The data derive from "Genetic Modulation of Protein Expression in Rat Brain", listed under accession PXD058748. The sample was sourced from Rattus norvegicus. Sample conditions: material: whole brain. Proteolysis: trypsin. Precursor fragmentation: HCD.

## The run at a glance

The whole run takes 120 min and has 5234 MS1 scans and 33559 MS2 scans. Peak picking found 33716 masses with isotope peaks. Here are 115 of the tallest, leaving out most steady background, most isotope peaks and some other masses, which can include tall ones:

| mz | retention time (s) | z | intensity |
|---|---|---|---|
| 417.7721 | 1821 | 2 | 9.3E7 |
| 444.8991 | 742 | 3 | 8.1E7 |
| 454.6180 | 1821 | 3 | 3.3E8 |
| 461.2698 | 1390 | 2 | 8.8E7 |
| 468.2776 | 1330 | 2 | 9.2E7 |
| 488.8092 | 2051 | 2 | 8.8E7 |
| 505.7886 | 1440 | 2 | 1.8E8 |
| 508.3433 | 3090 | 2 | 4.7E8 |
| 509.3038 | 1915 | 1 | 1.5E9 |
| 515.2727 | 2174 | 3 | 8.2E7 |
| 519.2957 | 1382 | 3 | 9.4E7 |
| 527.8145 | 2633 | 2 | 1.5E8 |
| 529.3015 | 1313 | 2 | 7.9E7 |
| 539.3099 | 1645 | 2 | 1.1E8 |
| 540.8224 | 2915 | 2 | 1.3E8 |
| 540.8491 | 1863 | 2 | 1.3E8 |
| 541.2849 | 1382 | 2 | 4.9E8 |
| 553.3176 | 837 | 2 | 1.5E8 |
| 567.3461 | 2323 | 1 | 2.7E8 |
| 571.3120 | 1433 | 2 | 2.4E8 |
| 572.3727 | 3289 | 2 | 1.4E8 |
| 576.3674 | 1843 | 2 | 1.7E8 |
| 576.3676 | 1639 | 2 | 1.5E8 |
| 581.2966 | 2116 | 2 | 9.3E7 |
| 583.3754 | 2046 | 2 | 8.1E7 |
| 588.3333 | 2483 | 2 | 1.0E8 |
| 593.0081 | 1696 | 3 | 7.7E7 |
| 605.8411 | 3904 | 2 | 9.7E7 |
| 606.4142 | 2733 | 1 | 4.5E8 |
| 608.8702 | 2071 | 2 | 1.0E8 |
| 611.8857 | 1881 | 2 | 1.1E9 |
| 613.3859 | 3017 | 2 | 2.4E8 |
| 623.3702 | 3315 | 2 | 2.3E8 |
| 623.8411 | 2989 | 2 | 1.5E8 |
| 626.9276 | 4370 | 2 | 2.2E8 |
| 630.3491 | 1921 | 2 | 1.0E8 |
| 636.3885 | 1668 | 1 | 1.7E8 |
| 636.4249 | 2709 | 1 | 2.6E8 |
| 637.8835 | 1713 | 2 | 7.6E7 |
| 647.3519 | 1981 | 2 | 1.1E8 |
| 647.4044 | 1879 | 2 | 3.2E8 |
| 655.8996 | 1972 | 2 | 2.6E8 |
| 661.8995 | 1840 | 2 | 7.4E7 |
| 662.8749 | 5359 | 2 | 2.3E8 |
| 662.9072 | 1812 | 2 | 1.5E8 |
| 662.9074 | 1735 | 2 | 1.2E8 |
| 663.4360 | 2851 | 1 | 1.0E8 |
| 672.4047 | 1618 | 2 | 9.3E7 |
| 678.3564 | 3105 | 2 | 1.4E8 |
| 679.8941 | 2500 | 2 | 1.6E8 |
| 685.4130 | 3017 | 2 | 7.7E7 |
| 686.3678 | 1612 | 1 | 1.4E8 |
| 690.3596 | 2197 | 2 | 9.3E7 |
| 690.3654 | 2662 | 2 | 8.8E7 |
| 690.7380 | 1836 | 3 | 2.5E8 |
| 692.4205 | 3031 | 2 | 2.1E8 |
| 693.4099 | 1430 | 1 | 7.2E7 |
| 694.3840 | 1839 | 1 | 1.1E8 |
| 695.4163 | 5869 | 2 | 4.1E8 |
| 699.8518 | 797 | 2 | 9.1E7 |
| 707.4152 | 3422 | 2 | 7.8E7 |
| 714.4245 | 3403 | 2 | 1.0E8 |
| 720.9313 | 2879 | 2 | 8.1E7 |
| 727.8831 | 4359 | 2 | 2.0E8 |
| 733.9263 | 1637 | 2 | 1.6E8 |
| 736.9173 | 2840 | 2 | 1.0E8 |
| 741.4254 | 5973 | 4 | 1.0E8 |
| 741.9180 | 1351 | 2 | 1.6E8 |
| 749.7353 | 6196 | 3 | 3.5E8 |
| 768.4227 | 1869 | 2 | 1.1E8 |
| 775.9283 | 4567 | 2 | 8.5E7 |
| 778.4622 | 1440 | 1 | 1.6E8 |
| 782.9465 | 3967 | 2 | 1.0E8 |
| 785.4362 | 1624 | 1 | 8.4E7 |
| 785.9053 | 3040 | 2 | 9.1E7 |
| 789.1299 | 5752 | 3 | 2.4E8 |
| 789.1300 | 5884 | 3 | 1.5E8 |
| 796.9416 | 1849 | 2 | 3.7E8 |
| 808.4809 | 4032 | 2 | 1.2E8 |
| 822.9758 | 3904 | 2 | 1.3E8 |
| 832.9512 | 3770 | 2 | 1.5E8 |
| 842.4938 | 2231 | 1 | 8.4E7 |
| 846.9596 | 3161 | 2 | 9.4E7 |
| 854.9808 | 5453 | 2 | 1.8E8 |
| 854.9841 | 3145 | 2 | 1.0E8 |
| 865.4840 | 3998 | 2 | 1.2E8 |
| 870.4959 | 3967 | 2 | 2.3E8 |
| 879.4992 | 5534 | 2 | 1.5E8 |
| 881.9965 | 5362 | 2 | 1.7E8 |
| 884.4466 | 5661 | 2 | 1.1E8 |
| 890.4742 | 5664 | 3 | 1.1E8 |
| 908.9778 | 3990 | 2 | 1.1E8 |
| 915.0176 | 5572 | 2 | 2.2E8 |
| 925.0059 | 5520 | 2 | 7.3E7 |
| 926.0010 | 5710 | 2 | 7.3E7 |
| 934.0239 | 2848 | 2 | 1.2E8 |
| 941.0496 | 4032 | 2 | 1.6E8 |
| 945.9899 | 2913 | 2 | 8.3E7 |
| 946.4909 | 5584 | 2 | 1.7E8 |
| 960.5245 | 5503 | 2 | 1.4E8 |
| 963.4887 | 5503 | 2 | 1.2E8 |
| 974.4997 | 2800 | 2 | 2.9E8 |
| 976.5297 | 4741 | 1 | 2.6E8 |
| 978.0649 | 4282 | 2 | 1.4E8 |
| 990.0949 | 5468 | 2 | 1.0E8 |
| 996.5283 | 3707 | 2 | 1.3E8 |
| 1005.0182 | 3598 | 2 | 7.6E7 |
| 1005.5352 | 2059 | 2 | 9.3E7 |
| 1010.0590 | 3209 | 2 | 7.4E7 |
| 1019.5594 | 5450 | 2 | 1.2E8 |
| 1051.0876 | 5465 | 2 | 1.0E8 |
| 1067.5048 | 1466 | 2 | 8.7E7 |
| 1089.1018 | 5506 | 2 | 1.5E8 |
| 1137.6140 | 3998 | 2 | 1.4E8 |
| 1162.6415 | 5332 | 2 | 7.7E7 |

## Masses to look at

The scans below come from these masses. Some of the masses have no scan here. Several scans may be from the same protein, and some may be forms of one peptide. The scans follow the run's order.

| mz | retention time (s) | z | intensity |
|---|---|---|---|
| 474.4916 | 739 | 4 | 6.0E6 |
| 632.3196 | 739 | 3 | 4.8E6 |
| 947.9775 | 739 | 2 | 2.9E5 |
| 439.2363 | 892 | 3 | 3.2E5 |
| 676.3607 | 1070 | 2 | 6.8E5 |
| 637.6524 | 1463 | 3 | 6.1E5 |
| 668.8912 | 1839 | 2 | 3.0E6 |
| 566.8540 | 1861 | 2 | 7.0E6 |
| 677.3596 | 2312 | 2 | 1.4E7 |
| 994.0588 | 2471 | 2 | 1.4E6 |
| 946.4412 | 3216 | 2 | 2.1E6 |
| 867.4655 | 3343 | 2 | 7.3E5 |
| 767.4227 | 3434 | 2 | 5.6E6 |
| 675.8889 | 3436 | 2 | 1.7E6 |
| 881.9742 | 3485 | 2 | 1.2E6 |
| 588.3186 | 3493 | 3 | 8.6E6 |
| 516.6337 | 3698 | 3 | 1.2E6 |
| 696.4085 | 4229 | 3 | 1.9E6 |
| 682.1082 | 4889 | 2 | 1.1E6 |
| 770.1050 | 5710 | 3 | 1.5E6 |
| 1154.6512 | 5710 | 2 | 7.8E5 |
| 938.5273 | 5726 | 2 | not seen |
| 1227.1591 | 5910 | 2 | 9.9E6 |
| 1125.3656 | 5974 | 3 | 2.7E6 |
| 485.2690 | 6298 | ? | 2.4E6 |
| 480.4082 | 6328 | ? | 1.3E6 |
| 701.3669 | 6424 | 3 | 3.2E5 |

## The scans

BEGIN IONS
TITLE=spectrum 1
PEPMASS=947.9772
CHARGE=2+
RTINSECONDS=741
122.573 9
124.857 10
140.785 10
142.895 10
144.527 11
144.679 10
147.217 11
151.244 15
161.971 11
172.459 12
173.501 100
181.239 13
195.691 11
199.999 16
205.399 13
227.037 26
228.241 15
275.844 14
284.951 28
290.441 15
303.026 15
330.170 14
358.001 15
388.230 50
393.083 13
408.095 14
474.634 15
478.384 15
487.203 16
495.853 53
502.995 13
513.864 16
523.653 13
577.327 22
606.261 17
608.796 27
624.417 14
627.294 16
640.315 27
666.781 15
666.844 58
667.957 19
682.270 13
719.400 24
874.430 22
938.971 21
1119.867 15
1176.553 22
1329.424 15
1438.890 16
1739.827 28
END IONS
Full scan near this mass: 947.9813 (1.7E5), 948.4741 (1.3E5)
Sequence: [+304.2071]-GGSAAATSNPHHDNVR - 0.90
From: Mitochondrial fission factor (Mff, A0A0G2K2M2)
Marked peaks: 388.230 (y3); 640.315 (y5); 874.430 (y7); 1176.553 (y10); 577.327 (b4); 719.400 (b6); 938.971 (precursor-H2O++)

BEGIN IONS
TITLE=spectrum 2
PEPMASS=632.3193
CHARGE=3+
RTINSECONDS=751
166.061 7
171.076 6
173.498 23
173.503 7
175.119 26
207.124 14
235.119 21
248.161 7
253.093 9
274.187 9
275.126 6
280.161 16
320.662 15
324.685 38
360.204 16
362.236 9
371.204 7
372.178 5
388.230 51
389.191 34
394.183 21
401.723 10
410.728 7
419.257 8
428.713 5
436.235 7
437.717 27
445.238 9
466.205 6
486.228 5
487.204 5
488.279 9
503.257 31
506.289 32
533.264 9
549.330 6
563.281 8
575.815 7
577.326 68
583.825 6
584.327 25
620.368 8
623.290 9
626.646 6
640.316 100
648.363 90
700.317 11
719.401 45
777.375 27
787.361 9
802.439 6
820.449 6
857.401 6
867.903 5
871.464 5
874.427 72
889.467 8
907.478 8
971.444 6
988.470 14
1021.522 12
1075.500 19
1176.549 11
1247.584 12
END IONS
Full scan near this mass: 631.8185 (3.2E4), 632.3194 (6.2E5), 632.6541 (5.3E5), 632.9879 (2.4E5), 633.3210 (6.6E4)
Same neutral mass as scan 1, at another charge and at about the same time. The peaks in common include scan 1's b4, b6, y3, y5, y7 and y10.
Sequence: [+304.2071]-GGSAAATSNPHHDNVR - 0.99
From: Mitochondrial fission factor (Mff, A0A0G2K2M2)
Marked peaks: 175.119 (y1); 274.187 (y2); 388.230 (y3); 503.257 (y4); 640.316 (y5); 320.662 (y5++); 777.375 (y6); 389.191 (y6++); 874.427 (y7); 437.717 (y7++); 988.470 (y8); 1075.500 (y9); 1176.549 (y10); 1247.584 (y11); 362.236 (b1); 419.257 (b2); 506.289 (b3); 577.326 (b4); 648.363 (b5); 719.401 (b6); 820.449 (b7); 907.478 (b8); 1021.522 (b9); 371.204 (y3-NH3); 486.228 (y4-NH3); 623.290 (y5-NH3); 857.401 (y7-NH3); 428.713 (y7-H2O++); 971.444 (y8-NH3); 488.279 (b3-H2O); 802.439 (b7-H2O); 889.467 (b8-H2O); 549.330 (a4); 620.368 (a5); 626.646 (precursor-NH3+++); 207.124 (int PH-CO); 235.119 (int PH); 253.093 (int HD); 275.126 (int HH); 372.178 (int PHH); 466.205 (int HDNV); 487.204 (int PHHD); 700.317 (int PHHDNV)

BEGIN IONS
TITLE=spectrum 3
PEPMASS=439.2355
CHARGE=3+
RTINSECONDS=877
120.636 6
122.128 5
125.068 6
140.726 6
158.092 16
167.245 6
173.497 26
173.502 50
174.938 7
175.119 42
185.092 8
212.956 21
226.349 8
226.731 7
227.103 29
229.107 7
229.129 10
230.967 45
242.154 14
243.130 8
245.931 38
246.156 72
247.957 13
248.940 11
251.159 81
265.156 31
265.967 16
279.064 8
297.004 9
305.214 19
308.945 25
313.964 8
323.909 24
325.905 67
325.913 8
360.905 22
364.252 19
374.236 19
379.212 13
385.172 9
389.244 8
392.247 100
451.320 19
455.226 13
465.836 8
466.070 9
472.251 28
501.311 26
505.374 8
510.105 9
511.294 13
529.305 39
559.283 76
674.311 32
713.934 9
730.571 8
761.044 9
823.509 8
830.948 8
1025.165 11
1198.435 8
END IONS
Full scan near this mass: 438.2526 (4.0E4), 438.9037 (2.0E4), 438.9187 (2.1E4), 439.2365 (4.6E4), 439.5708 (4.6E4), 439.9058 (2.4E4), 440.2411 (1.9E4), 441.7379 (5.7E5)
Sequence: [+304.2071]-SHLDSPEAR - 0.99
From: RNA-binding protein 42 (Rbm42, Q6AXT7)
Marked peaks: 175.119 (y1); 246.156 (y2); 472.251 (y4); 559.283 (y5); 674.311 (y6); 392.247 (b1); 529.305 (b2); 265.156 (b2++); 379.212 (b4++); 158.092 (y1-NH3); 229.129 (y2-NH3); 455.226 (y4-NH3); 511.294 (b2-H2O); 364.252 (a1); 501.311 (a2); 185.092 (int SP); 227.103 (int PE); 385.172 (int SPEA); 305.214 (cleaved tag)

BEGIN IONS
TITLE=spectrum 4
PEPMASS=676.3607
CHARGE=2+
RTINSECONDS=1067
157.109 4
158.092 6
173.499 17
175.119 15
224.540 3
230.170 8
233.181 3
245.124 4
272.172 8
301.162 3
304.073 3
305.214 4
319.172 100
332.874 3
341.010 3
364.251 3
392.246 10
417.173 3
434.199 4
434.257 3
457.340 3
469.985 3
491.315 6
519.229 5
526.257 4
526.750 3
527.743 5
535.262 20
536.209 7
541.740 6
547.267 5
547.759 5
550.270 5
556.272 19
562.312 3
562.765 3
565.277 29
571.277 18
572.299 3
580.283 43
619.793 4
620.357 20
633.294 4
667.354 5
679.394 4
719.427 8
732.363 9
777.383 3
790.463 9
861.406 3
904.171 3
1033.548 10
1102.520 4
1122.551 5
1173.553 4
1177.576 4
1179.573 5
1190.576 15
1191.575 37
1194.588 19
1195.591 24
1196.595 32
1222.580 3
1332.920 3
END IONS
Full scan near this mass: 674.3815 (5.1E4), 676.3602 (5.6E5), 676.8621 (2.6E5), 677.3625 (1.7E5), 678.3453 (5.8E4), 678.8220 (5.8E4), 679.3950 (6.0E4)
Sequence: [+304.2071]-SVEVAQDGSR - 0.99
From: Gamma-aminobutyric acid receptor subunit alpha-3 (Gabra3, P20236)
Marked peaks: 175.119 (y1); 319.172 (y3); 434.199 (y4); 633.294 (y6); 732.363 (y7); 861.406 (y8); 392.246 (b1); 491.315 (b2); 620.357 (b3); 719.427 (b4); 790.463 (b5); 1033.548 (b7); 157.109 (y1-H2O); 158.092 (y1-NH3); 245.124 (y2-NH3); 301.162 (y3-H2O); 417.173 (y4-NH3); 364.251 (a1); 667.354 (precursor-H2O++); 305.214 (cleaved tag)

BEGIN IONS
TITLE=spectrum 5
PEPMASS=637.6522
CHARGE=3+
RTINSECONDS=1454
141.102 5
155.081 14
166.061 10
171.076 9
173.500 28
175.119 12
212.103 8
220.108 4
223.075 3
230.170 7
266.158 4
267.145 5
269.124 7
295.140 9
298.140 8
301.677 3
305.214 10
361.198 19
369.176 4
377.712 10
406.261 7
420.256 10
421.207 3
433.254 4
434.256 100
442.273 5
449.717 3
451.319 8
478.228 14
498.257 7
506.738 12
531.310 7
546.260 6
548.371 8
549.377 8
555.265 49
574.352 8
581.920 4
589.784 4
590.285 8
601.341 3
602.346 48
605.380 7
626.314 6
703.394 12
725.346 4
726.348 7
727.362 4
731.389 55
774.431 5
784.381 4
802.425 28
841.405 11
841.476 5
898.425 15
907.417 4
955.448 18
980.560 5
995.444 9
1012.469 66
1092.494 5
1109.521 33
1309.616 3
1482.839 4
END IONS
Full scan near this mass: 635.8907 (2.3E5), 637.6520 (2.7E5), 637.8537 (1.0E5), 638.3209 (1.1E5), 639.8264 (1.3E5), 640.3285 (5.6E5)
Sequence: [+304.2071]-EPAEAPGGGGGTQHWR - 0.99
From: Scaffold attachment factor B2 (Safb2, A0A8I6AJV7)
Marked peaks: 175.119 (y1); 361.198 (y2); 498.257 (y3); 626.314 (y4); 727.362 (y5); 784.381 (y6); 841.405 (y7); 421.207 (y7++); 898.425 (y8); 449.717 (y8++); 955.448 (y9); 478.228 (y9++); 1012.469 (y10); 506.738 (y10++); 1109.521 (y11); 555.265 (y11++); 434.256 (b1); 531.310 (b2); 602.346 (b3); 731.389 (b4); 802.425 (b5); 995.444 (y10-NH3); 1092.494 (y11-NH3); 546.260 (y11-H2O++); 406.261 (a1); 574.352 (a3); 703.394 (a4); 774.431 (a5); 155.081 (int PG); 212.103 (int PGG); 269.124 (int PGGG); 298.140 (int PAE); 369.176 (int PAEA); 305.214 (cleaved tag)

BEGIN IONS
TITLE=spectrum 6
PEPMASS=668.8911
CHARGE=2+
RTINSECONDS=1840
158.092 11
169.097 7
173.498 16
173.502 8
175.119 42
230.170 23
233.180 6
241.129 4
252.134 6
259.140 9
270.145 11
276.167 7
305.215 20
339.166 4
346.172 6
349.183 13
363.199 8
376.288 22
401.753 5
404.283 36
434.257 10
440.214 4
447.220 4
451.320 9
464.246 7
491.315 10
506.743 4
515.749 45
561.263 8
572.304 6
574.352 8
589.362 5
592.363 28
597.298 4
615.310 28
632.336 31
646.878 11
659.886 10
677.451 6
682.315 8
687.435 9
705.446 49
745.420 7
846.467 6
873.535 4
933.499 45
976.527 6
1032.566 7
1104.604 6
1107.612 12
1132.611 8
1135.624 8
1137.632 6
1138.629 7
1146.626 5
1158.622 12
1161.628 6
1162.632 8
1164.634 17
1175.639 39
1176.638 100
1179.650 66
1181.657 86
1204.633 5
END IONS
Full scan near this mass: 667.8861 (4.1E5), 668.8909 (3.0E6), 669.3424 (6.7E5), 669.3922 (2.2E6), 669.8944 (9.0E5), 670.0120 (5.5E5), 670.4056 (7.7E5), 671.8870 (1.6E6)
Sequence: [+304.2071]-VSTLPATSTR - 0.99
From: Trafficking protein particle complex subunit 9 (Trappc9, E9PU02)
Marked peaks: 175.119 (y1); 276.167 (y2); 363.199 (y3); 464.246 (y4); 632.336 (y6); 745.420 (y7); 846.467 (y8); 933.499 (y9); 404.283 (b1); 491.315 (b2); 592.363 (b3); 705.446 (b4); 873.535 (b6); 158.092 (y1-NH3); 259.140 (y2-NH3); 346.172 (y3-NH3); 447.220 (y4-NH3); 615.310 (y6-NH3); 574.352 (b3-H2O); 687.435 (b4-H2O); 376.288 (a1); 677.451 (a4); 659.886 (precursor-H2O++); 252.134 (int PAT-H2O); 270.145 (int PAT); 305.215 (cleaved tag)

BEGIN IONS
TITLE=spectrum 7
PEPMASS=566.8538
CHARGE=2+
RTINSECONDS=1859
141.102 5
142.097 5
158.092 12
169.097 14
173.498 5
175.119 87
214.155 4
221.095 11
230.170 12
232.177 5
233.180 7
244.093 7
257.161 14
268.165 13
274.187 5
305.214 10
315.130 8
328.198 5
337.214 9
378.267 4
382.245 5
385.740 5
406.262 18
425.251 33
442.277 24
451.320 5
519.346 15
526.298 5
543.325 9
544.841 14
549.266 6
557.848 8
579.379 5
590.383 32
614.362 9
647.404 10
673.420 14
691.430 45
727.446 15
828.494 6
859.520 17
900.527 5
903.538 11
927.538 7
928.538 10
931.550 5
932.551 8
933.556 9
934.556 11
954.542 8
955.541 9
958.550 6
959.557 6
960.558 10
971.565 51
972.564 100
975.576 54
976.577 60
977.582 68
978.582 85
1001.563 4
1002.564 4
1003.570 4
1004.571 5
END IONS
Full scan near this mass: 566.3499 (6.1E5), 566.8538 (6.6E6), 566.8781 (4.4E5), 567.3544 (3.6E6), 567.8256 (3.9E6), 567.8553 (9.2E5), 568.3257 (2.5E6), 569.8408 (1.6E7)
Sequence: [+304.2071]-TLATPAVR - 0.99
From: Dihydrolipoamide acetyltransferase component of pyruvate dehydrogenase complex (Dbt, F7EMY8)
Marked peaks: 175.119 (y1); 274.187 (y2); 442.277 (y4); 543.325 (y5); 614.362 (y6); 727.446 (y7); 406.262 (b1); 519.346 (b2); 590.383 (b3); 691.430 (b4); 859.520 (b6); 158.092 (y1-NH3); 257.161 (y2-NH3); 328.198 (y3-NH3); 425.251 (y4-NH3); 526.298 (y5-NH3); 673.420 (b4-H2O); 378.267 (a1); 557.848 (precursor-H2O++); 268.165 (int PAV); 305.214 (cleaved tag)

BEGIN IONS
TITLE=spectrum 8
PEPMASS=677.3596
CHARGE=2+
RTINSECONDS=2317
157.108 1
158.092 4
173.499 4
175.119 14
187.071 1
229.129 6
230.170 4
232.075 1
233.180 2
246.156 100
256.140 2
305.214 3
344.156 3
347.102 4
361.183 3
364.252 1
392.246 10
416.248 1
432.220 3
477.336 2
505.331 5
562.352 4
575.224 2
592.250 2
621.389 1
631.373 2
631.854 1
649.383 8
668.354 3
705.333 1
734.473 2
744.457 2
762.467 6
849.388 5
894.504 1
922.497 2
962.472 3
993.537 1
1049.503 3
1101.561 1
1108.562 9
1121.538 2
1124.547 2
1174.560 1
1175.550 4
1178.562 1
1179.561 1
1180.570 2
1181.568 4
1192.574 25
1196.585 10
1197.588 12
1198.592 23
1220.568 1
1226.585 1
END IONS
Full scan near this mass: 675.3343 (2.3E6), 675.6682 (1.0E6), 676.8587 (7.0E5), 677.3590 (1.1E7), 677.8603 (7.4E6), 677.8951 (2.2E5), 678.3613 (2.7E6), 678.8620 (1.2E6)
Sequence: [+304.2071]-SLGGTVC[+57.0215]EAR - 0.50
From: Tectonin beta-propeller repeat containing 2 (Tecpr2, A0ABK0LI88), if the peptide is right
Marked peaks: 175.119 (y1); 246.156 (y2); 849.388 (y8); 962.472 (y9); 392.246 (b1); 505.331 (b2); 562.352 (b3); 1108.562 (b8); 157.108 (y1-H2O); 158.092 (y1-NH3); 229.129 (y2-NH3); 364.252 (a1); 477.336 (a2); 668.354 (precursor-H2O++); 305.214 (cleaved tag)

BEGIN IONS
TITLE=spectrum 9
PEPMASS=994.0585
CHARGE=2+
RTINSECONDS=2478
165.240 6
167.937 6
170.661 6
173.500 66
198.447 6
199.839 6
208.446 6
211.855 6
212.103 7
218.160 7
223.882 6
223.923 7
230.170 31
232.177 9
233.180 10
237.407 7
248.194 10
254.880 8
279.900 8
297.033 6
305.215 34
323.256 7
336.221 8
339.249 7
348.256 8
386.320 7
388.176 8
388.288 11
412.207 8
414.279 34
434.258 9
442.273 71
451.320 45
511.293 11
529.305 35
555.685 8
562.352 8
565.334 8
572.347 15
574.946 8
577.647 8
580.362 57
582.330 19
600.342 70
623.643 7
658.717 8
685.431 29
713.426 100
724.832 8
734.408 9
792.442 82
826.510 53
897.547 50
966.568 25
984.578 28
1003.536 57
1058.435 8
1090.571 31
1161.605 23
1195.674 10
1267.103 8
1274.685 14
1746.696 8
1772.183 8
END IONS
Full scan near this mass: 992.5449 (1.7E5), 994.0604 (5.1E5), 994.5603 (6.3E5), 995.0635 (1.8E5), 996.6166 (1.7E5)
Sequence: [+304.2071]-HSAILASPNPDEK[+304.2071] - 0.99
From: Syntaxin-1A (Stx1a, P32851)
Marked peaks: 451.320 (y1); 580.362 (y2); 792.442 (y4); 1003.536 (y6); 1090.571 (y7); 1161.605 (y8); 1274.685 (y9); 442.273 (b1); 529.305 (b2); 600.342 (b3); 713.426 (b4); 826.510 (b5); 897.547 (b6); 984.578 (b7); 1195.674 (b9); 562.352 (y2-H2O); 511.293 (b2-H2O); 582.330 (b3-H2O); 966.568 (b7-H2O); 414.279 (a1); 572.347 (a3); 685.431 (a4); 212.103 (int PN); 305.215 (cleaved tag)

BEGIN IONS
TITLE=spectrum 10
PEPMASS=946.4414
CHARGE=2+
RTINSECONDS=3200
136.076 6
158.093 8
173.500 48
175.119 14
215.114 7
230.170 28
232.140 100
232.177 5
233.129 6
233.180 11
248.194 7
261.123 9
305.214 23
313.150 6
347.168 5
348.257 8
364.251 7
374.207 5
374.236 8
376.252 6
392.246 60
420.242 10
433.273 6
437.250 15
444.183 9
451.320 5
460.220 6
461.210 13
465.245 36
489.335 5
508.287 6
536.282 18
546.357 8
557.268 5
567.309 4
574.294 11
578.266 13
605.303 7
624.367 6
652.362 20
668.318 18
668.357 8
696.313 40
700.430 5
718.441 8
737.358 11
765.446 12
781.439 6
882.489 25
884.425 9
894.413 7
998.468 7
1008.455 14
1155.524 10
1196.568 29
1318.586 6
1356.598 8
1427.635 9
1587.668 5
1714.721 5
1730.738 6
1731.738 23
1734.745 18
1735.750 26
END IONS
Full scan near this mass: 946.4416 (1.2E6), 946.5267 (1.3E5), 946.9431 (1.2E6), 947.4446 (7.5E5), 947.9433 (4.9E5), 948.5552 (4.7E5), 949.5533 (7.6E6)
Sequence: [+304.2071]-C[+57.0215]AC[+57.0215]PTNFYLGGDGR - 0.99
From: Prolow-density lipoprotein receptor-related protein 1 (Lrp1, G3V928)
Marked peaks: 175.119 (y1); 232.140 (y2); 347.168 (y3); 461.210 (y5); 574.294 (y6); 737.358 (y7); 884.425 (y8); 998.468 (y9); 1196.568 (y11); 1356.598 (y12); 1427.635 (y13); 465.245 (b1); 536.282 (b2); 696.313 (b3); 894.413 (b5); 1008.455 (b6); 1155.524 (b7); 1318.586 (b8); 158.093 (y1-NH3); 215.114 (y2-NH3); 444.183 (y5-NH3); 557.268 (y6-NH3); 437.250 (a1); 508.287 (a2); 668.318 (a3); 313.150 (int PTN); 460.220 (int PTNF); 136.076 (Imm-Y); 305.214 (cleaved tag)

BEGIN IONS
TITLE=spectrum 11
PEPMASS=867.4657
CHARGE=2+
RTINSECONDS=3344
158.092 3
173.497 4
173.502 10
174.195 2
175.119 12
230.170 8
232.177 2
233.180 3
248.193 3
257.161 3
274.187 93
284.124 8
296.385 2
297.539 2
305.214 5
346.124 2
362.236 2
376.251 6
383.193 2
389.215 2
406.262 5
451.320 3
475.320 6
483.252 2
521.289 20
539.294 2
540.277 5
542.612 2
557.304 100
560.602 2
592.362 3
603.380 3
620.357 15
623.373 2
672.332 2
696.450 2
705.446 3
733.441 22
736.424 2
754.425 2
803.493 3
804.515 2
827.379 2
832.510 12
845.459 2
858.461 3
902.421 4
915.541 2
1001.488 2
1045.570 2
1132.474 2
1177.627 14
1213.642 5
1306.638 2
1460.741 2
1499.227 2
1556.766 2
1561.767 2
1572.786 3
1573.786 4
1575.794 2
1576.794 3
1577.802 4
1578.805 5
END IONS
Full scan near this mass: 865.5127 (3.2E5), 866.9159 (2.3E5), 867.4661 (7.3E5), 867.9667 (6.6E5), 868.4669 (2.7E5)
Sequence: [+304.2071]-TDVLVTEDPADVR - 0.99
From: Astrotactin-2 (Astn2, A0A096MK06)
Marked peaks: 175.119 (y1); 274.187 (y2); 389.215 (y3); 557.304 (y5); 672.332 (y6); 902.421 (y8); 1001.488 (y9); 1213.642 (y11); 406.262 (b1); 521.289 (b2); 620.357 (b3); 733.441 (b4); 832.510 (b5); 1177.627 (b8); 1460.741 (b11); 158.092 (y1-NH3); 257.161 (y2-NH3); 539.294 (y5-H2O); 540.277 (y5-NH3); 915.541 (b6-H2O); 592.362 (a3); 705.446 (a4); 804.515 (a5); 858.461 (precursor-H2O++); 284.124 (int DPA); 346.124 (int TED); 383.193 (int PADV); 305.214 (cleaved tag)

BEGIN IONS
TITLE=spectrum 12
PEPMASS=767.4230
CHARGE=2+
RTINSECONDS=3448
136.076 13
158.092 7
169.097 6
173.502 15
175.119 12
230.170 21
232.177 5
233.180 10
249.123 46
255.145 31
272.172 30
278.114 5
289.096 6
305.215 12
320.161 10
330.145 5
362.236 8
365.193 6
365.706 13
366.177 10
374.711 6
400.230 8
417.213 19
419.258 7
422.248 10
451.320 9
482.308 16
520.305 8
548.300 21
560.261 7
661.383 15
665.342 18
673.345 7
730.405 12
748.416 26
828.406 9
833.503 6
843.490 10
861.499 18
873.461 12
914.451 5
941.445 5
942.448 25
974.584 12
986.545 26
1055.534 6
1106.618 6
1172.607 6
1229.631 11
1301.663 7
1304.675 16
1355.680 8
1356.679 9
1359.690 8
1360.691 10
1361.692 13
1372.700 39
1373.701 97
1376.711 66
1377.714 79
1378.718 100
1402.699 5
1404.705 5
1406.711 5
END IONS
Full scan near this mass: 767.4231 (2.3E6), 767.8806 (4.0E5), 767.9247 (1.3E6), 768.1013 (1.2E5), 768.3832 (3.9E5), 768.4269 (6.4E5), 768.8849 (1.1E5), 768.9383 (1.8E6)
Sequence: [+304.2071]-GGEISILC[+57.0215]QPR - 0.99
From: Contactin-2 (Cntn2, P22063)
Marked peaks: 175.119 (y1); 272.172 (y2); 400.230 (y3); 560.261 (y4); 673.345 (y5); 873.461 (y7); 986.545 (y8); 1172.607 (y10); 362.236 (b1); 419.258 (b2); 548.300 (b3); 661.383 (b4); 748.416 (b5); 861.499 (b6); 974.584 (b7); 158.092 (y1-NH3); 255.145 (y2-NH3); 730.405 (b5-H2O); 843.490 (b6-H2O); 520.305 (a3); 833.503 (a6); 305.215 (cleaved tag)

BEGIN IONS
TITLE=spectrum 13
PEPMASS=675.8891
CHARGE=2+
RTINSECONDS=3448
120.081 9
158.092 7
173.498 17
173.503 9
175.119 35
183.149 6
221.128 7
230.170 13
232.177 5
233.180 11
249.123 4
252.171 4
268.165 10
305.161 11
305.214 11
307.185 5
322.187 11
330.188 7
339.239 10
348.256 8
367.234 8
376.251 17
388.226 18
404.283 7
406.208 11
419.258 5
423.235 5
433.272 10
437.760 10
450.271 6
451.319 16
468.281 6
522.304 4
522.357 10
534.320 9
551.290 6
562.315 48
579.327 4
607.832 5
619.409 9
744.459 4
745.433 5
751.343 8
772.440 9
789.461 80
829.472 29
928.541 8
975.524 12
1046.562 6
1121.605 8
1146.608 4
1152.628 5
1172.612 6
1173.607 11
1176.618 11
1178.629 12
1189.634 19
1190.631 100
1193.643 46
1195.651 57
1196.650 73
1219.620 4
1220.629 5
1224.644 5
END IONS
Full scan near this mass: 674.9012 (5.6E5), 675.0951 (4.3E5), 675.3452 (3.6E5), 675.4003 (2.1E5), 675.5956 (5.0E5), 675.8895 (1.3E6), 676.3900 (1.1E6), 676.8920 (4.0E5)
Sequence: [+304.2071]-AGEPLGVTFR - 0.99
From: Protein associated with LIN7 2, MAGUK p55 family member (Pals2, B5DFE0)
Marked peaks: 175.119 (y1); 322.187 (y2); 423.235 (y3); 522.304 (y4); 579.327 (y5); 789.461 (y7); 975.524 (y9); 376.251 (b1); 433.272 (b2); 562.315 (b3); 829.472 (b6); 928.541 (b7); 158.092 (y1-NH3); 305.161 (y2-NH3); 406.208 (y3-NH3); 348.256 (a1); 534.320 (a3); 268.165 (int PLG); 367.234 (int PLGV); 468.281 (int PLGVT); 120.081 (Imm-F); 305.214 (cleaved tag)

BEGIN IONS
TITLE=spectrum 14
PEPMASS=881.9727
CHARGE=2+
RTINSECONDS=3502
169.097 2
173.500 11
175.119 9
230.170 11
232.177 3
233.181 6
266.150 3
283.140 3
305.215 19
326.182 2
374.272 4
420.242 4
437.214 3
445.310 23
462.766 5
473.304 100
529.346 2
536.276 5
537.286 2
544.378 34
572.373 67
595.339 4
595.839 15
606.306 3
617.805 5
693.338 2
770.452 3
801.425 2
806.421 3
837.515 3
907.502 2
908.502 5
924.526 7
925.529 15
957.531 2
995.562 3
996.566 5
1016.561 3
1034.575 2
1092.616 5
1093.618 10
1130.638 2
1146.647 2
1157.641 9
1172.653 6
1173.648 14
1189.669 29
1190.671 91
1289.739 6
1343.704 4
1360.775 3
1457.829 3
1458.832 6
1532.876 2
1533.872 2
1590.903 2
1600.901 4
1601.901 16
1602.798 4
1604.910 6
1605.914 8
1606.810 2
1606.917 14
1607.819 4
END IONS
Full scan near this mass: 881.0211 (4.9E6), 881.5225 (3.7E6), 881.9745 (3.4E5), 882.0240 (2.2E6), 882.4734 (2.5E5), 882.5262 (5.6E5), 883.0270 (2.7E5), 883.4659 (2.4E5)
Sequence: [+304.2071]-DADSIHQYLLQR - 0.90
From: Aminopeptidase (Npepps, F1M9V7)
Marked peaks: 175.119 (y1); 529.346 (y4); 957.531 (y7); 1157.641 (y9); 1343.704 (y11); 420.242 (b1); 606.306 (b3); 693.338 (b4); 806.421 (b5); 536.276 (b7++); 617.805 (b8++); 305.215 (cleaved tag)

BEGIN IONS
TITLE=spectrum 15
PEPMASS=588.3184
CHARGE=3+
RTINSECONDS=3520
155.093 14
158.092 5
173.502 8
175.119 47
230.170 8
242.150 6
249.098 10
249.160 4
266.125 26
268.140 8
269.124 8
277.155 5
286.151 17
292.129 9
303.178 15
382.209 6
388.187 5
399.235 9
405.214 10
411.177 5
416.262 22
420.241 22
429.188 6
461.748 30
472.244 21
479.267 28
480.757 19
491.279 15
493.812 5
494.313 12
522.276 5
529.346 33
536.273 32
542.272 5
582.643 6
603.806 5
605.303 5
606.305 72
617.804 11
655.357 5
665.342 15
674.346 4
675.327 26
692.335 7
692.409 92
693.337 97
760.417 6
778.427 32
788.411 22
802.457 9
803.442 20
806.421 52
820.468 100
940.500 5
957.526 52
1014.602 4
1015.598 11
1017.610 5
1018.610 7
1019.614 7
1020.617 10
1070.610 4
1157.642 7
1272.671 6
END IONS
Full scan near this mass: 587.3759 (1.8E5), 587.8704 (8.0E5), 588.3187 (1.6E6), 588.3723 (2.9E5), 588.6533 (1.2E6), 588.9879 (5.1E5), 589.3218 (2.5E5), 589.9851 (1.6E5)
The same neutral mass as scan 14, in a different charge state and at about the same time. Recurring here: that scan's b4, b5, b7++, b8++, y1, y4, y7 and y9.
Sequence: [+304.2071]-DADSIHQYLLQR - 0.99
From: Aminopeptidase (Npepps, F1M9V7)
Marked peaks: 175.119 (y1); 303.178 (y2); 416.262 (y3); 529.346 (y4); 692.409 (y5); 820.468 (y6); 957.526 (y7); 479.267 (y7++); 1070.610 (y8); 1157.642 (y9); 1272.671 (y10); 420.241 (b1); 491.279 (b2); 606.305 (b3); 693.337 (b4); 806.421 (b5); 472.244 (b6++); 536.273 (b7++); 617.804 (b8++); 674.346 (b9++); 158.092 (y1-NH3); 286.151 (y2-NH3); 399.235 (y3-NH3); 803.442 (y6-NH3); 940.500 (y7-NH3); 675.327 (b4-H2O); 788.411 (b5-H2O); 665.342 (b9-H2O++); 778.427 (a5); 582.643 (precursor-NH3+++); 242.150 (int LQ); 249.160 (int YL-CO); 266.125 (int HQ); 277.155 (int YL); 292.129 (int QY); 405.214 (int QYL); 429.188 (int HQY); 542.272 (int IHQY)

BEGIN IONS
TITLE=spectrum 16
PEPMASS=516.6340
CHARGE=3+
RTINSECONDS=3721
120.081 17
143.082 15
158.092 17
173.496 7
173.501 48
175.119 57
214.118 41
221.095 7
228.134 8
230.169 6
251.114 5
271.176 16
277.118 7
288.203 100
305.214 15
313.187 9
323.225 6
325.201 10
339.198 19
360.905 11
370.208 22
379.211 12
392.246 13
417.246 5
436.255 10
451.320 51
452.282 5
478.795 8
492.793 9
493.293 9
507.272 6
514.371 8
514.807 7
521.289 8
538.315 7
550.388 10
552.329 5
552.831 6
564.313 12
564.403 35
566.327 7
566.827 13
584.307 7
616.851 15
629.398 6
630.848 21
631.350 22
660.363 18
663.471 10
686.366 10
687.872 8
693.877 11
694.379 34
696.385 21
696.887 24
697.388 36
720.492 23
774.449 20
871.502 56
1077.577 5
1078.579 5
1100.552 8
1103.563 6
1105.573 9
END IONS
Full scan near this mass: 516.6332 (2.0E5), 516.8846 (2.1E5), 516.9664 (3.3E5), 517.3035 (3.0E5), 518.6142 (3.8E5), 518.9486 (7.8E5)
Sequence: [+304.2071]-SERPPIFEIR - 0.99
From: Prolow-density lipoprotein receptor-related protein 1 (Lrp1, G3V928)
Marked peaks: 175.119 (y1); 288.203 (y2); 417.246 (y3); 564.313 (y4); 392.246 (b1); 521.289 (b2); 339.198 (b3++); 774.449 (b4); 871.502 (b5); 436.255 (b5++); 492.793 (b6++); 566.327 (b7++); 630.848 (b8++); 158.092 (y1-NH3); 271.176 (y2-NH3); 660.363 (b3-NH3); 379.211 (b4-NH3++); 493.293 (a2); 584.307 (int PPIFE); 697.388 (int PPIFEI); 120.081 (Imm-F); 305.214 (cleaved tag); 631.350 (b8++ 13C)

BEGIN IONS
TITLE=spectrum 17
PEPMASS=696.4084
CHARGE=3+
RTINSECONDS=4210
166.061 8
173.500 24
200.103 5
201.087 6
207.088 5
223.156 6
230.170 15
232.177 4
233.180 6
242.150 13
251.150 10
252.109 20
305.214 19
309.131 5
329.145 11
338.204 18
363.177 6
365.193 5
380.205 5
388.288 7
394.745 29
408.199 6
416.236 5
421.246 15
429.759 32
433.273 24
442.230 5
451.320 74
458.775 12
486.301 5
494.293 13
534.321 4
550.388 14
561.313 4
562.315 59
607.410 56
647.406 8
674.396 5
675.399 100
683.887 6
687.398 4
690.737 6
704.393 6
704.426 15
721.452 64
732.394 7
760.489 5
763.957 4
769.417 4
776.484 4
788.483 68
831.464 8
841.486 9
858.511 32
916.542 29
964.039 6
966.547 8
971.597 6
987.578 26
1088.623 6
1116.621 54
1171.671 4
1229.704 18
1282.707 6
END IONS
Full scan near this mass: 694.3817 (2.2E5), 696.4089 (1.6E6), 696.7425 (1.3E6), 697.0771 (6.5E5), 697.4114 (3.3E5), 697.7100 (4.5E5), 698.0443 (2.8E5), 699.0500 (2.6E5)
Sequence: [+304.2071]-QELIQAEIHNGVK[+304.2071] - 0.99
From: Aminoacyl tRNA synthetase complex-interacting multifunctional protein 1 (Aimp1, Q4G079)
Marked peaks: 451.320 (y1); 550.388 (y2); 607.410 (y3); 721.452 (y4); 858.511 (y5); 429.759 (y5++); 971.597 (y6); 486.301 (y6++); 1171.671 (y8); 433.273 (b1); 562.315 (b2); 675.399 (b3); 788.483 (b4); 916.542 (b5); 987.578 (b6); 1116.621 (b7); 1229.704 (b8); 683.887 (b9++); 769.417 (b11++); 704.426 (y4-NH3); 841.486 (y5-NH3); 421.246 (y5-NH3++); 1282.707 (y9-NH3); 732.394 (b10-NH3++); 534.321 (a2); 647.406 (a3); 760.489 (a4); 1088.623 (a7); 690.737 (precursor-NH3+++); 200.103 (int QA); 201.087 (int AE); 223.156 (int IH-CO); 242.150 (int IQ); 251.150 (int IH); 252.109 (int HN); 309.131 (int HNG); 329.145 (int QAE); 365.193 (int IHN); 408.199 (int HNGV); 442.230 (int IQAE); 305.214 (cleaved tag)

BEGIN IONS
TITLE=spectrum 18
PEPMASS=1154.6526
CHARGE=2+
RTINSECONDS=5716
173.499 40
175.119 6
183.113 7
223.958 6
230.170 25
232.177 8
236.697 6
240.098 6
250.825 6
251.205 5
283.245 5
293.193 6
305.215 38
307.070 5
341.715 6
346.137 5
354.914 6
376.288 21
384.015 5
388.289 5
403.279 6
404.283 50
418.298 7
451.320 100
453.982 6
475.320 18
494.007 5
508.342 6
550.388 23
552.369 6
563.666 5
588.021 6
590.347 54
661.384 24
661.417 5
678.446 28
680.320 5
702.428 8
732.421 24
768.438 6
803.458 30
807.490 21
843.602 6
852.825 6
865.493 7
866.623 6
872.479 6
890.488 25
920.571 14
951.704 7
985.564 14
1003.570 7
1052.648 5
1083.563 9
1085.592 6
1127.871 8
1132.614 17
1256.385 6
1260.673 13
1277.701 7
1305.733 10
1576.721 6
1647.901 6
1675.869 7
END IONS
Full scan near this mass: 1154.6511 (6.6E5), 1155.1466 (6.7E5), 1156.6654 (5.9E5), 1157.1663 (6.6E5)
Sequence: [+304.2071]-VADAAASLEQQLEQVK[+304.2071] - 0.99
From: Golgin A3 (Golga3, D3ZLD5)
Marked peaks: 451.320 (y1); 550.388 (y2); 678.446 (y3); 807.490 (y4); 920.571 (y5); 1305.733 (y8); 404.283 (b1); 475.320 (b2); 590.347 (b3); 661.384 (b4); 732.421 (b5); 803.458 (b6); 890.488 (b7); 1003.570 (b8); 1132.614 (b9); 1260.673 (b10); 661.417 (y3-NH3); 872.479 (b7-H2O); 985.564 (b8-H2O); 376.288 (a1); 305.215 (cleaved tag)

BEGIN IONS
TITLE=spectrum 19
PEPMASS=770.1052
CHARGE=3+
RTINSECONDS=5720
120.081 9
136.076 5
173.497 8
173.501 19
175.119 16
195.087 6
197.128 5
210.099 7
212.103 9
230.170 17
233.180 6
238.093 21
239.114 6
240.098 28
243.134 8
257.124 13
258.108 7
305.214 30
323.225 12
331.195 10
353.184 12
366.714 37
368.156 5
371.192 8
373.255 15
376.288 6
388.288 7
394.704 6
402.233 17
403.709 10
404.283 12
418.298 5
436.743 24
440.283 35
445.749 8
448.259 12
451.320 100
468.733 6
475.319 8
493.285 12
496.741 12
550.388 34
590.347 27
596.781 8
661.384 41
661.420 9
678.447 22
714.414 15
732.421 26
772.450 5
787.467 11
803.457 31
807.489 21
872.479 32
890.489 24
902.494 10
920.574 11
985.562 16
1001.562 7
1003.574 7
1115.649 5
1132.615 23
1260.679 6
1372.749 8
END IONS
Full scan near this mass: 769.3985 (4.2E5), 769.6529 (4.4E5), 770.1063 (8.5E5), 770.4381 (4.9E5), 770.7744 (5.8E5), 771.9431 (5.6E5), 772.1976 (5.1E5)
The same neutral mass as scan 18, in a different charge state and at about the same time. The peaks in common include scan 18's b8, b9, b10, y1, y2, y3, y4 and y5.
Sequence: [+304.2071]-VADAAASLEQQLEQVK[+304.2071] - 0.99
From: Golgin A3 (Golga3, D3ZLD5)
Marked peaks: 451.320 (y1); 550.388 (y2); 678.447 (y3); 807.489 (y4); 920.574 (y5); 404.283 (b1); 475.319 (b2); 590.347 (b3); 661.384 (b4); 732.421 (b5); 803.457 (b6); 890.489 (b7); 1003.574 (b8); 1132.615 (b9); 1260.679 (b10); 661.420 (y3-NH3); 714.414 (b5-H2O); 872.479 (b7-H2O); 985.562 (b8-H2O); 376.288 (a1); 240.098 (int EQ-H2O); 243.134 (int LE); 257.124 (int QQ); 258.108 (int EQ); 353.184 (int LEQ-H2O); 371.192 (int LEQ); 305.214 (cleaved tag)

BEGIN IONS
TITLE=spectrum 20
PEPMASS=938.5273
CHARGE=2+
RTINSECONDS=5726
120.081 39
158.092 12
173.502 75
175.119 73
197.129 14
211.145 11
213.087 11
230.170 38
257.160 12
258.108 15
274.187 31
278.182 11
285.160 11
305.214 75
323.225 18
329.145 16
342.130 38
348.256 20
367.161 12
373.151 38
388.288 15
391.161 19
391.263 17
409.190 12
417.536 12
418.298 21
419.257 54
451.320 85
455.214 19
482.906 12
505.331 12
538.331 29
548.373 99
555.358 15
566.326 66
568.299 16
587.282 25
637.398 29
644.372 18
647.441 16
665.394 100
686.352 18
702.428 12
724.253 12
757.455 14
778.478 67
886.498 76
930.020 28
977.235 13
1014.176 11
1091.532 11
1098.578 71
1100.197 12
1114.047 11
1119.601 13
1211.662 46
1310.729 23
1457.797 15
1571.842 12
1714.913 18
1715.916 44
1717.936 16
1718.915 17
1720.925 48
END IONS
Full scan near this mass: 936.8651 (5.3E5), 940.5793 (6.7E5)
Sequence: [+304.2071]-NFVLPDEIIQEVR - 0.99
From: RCG38412, isoform CRA_f (Mrgbp, A6KM93)
Marked peaks: 175.119 (y1); 274.187 (y2); 644.372 (y5); 757.455 (y6); 886.498 (y7); 1098.578 (y9); 1211.662 (y10); 1310.729 (y11); 1457.797 (y12); 419.257 (b1); 566.326 (b2); 665.394 (b3); 778.478 (b4); 1119.601 (b7); 158.092 (y1-NH3); 257.160 (y2-NH3); 391.263 (a1); 538.331 (a2); 637.398 (a3); 930.020 (precursor-NH3++); 211.145 (int LP); 213.087 (int PD); 258.108 (int QE); 342.130 (int PDE); 455.214 (int LPDE); 568.299 (int PDEII); 120.081 (Imm-F); 305.214 (cleaved tag)

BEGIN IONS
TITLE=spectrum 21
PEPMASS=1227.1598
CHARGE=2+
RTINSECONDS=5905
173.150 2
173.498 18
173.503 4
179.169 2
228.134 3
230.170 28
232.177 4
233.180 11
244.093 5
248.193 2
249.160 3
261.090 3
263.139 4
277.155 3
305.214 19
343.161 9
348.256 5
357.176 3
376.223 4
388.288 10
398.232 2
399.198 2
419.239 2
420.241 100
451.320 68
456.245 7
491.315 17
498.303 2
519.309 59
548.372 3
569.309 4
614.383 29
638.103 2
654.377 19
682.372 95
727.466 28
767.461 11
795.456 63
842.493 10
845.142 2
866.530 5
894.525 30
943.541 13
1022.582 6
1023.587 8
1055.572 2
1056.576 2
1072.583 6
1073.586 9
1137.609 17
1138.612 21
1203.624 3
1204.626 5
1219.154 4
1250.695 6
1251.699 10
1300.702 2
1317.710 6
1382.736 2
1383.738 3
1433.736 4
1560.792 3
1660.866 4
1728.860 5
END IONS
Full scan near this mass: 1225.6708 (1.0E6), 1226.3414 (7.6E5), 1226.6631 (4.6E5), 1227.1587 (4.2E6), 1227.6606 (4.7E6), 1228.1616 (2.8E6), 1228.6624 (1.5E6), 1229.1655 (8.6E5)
Sequence: [+304.2071]-DVYIVQDLMETDLYK[+304.2071] - 0.99
From: Mitogen-activated protein kinase 1 (Mapk1, P63086) (or a close relative)
Marked peaks: 451.320 (y1); 614.383 (y2); 727.466 (y3); 842.493 (y4); 943.541 (y5); 1072.583 (y6); 1203.624 (y7); 420.241 (b1); 519.309 (b2); 682.372 (b3); 795.456 (b4); 894.525 (b5); 1022.582 (b6); 1137.609 (b7); 1250.695 (b8); 491.315 (a2); 654.377 (a3); 767.461 (a4); 866.530 (a5); 228.134 (int VQ); 244.093 (int QD); 249.160 (int YI-CO); 261.090 (int ME); 263.139 (int VY); 277.155 (int YI); 343.161 (int VQD); 357.176 (int QDL); 376.223 (int VYI); 456.245 (int IVQD); 305.214 (cleaved tag); 1138.612 (b7 13C)

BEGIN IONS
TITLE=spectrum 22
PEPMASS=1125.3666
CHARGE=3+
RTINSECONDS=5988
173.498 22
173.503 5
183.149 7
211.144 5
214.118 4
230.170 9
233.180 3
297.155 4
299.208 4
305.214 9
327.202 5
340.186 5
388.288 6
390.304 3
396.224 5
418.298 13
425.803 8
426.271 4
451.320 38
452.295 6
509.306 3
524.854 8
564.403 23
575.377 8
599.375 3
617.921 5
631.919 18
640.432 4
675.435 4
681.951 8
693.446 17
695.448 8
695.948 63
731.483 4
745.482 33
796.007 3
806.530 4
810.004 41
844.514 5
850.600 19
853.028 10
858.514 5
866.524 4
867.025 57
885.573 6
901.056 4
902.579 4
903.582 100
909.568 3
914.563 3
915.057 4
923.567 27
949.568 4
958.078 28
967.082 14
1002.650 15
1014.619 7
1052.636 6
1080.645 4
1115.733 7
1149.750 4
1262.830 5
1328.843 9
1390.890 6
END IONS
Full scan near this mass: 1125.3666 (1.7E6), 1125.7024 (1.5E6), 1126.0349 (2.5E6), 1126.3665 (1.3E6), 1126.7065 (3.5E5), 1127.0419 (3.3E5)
Sequence: [+304.2071]-IK[+304.2071]PTTLQVENISIGGVLVPLELK[+304.2071] - 0.99
From: CB1 cannabinoid receptor-interacting protein 1 (Cnrip1, Q5M7A7)
Marked peaks: 451.320 (y1); 564.403 (y2); 693.446 (y3); 806.530 (y4); 903.582 (y5); 452.295 (y5++); 1002.650 (y6); 1115.733 (y7); 1328.843 (y10); 418.298 (b1); 850.600 (b2); 425.803 (b2++); 524.854 (b4++); 1149.750 (b5); 575.377 (b5++); 1262.830 (b6); 631.919 (b6++); 1390.890 (b7); 695.948 (b7++); 745.482 (b8++); 810.004 (b9++); 867.025 (b10++); 923.567 (b11++); 967.082 (b12++); 1080.645 (b15++); 675.435 (y3-H2O); 885.573 (y5-H2O); 858.514 (b10-NH3++); 914.563 (b11-H2O++); 915.057 (b11-NH3++); 958.078 (b12-H2O++); 1014.619 (b13-H2O++); 390.304 (a1); 183.149 (int PL-CO); 211.144 (int PL); 214.118 (int GGV); 327.202 (int IGGV); 340.186 (int PLE); 305.214 (cleaved tag)

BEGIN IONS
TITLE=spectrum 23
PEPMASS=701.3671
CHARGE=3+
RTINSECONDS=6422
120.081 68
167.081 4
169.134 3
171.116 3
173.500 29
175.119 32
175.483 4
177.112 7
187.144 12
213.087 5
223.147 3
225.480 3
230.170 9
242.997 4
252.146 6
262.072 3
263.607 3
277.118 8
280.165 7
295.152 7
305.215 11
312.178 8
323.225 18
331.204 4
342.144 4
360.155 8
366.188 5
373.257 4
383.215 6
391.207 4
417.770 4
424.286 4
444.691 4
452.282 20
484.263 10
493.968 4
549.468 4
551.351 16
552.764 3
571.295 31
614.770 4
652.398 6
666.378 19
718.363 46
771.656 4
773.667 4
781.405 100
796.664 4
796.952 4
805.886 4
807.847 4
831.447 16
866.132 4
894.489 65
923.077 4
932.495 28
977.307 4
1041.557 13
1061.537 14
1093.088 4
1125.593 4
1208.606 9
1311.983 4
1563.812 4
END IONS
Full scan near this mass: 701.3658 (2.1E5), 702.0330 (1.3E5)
Sequence: [+304.2071]-FVDDLFETIFSTAHR - 0.99
From: Plexin-A1 (Plxna1, A0A8I6AGW9)
Marked peaks: 175.119 (y1); 312.178 (y2); 383.215 (y3); 484.263 (y4); 571.295 (y5); 718.363 (y6); 831.447 (y7); 932.495 (y8); 1061.537 (y9); 1208.606 (y10); 452.282 (b1); 551.351 (b2); 666.378 (b3); 781.405 (b4); 894.489 (b5); 1041.557 (b6); 295.152 (y2-NH3); 366.188 (y3-NH3); 424.286 (a1); 277.118 (int FE); 120.081 (Imm-F); 305.215 (cleaved tag)

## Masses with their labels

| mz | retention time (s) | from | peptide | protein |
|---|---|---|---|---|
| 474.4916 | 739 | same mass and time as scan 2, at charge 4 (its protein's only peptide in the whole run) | [+304.2071]-GGSAAATSNPHHDNVR | Mff (rests on one peptide) |
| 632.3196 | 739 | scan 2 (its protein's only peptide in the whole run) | [+304.2071]-GGSAAATSNPHHDNVR | Mff (rests on one peptide) |
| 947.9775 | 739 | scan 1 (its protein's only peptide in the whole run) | [+304.2071]-GGSAAATSNPHHDNVR | Mff (rests on one peptide) |
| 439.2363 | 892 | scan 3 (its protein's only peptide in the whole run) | [+304.2071]-SHLDSPEAR | Rbm42 (rests on one peptide) |
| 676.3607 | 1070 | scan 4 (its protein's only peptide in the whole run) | [+304.2071]-SVEVAQDGSR | Gabra3 (rests on one peptide) |
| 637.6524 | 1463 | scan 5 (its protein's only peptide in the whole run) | [+304.2071]-EPAEAPGGGGGTQHWR | Safb2 (rests on one peptide) |
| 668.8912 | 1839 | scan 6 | [+304.2071]-VSTLPATSTR | Trappc9 |
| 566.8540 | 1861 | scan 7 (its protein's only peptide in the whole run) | [+304.2071]-TLATPAVR | Dbt (rests on one peptide) |
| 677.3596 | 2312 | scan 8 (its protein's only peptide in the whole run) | [+304.2071]-SLGGTVC[+57.0215]EAR (uncertain) | Tecpr2, if the peptide is right (rests on one peptide) |
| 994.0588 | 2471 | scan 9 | [+304.2071]-HSAILASPNPDEK[+304.2071] | Stx1a |
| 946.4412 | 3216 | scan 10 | [+304.2071]-C[+57.0215]AC[+57.0215]PTNFYLGGDGR | Lrp1 |
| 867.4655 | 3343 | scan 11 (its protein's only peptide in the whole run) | [+304.2071]-TDVLVTEDPADVR | Astn2 (rests on one peptide) |
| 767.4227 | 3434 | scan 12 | [+304.2071]-GGEISILC[+57.0215]QPR | Cntn2 |
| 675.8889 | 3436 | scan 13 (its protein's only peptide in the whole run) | [+304.2071]-AGEPLGVTFR | Pals2 (rests on one peptide) |
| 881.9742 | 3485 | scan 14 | [+304.2071]-DADSIHQYLLQR | Npepps |
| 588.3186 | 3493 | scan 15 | [+304.2071]-DADSIHQYLLQR | Npepps |
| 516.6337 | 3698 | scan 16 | [+304.2071]-SERPPIFEIR | Lrp1 |
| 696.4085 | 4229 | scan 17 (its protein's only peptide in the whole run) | [+304.2071]-QELIQAEIHNGVK[+304.2071] | Aimp1 (rests on one peptide) |
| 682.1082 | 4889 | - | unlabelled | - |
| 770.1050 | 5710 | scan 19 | [+304.2071]-VADAAASLEQQLEQVK[+304.2071] | Golga3 |
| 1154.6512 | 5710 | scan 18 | [+304.2071]-VADAAASLEQQLEQVK[+304.2071] | Golga3 |
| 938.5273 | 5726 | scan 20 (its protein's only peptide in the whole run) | [+304.2071]-NFVLPDEIIQEVR | Mrgbp (rests on one peptide) |
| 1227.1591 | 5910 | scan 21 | [+304.2071]-DVYIVQDLMETDLYK[+304.2071] | Mapk1 (or a close relative) |
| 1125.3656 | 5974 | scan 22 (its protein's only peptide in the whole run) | [+304.2071]-IK[+304.2071]PTTLQVENISIGGVLVPLELK[+304.2071] | Cnrip1 (rests on one peptide) |
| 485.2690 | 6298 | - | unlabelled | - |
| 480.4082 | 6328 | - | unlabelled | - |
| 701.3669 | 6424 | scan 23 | [+304.2071]-FVDDLFETIFSTAHR | Plxna1 |

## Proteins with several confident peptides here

- Scans 10 and 16: 2 peptides of Prolow-density lipoprotein receptor-related protein 1 (Lrp1, G3V928). These scans cover residues 785-794 and 3316-3329 of its 4545 residues.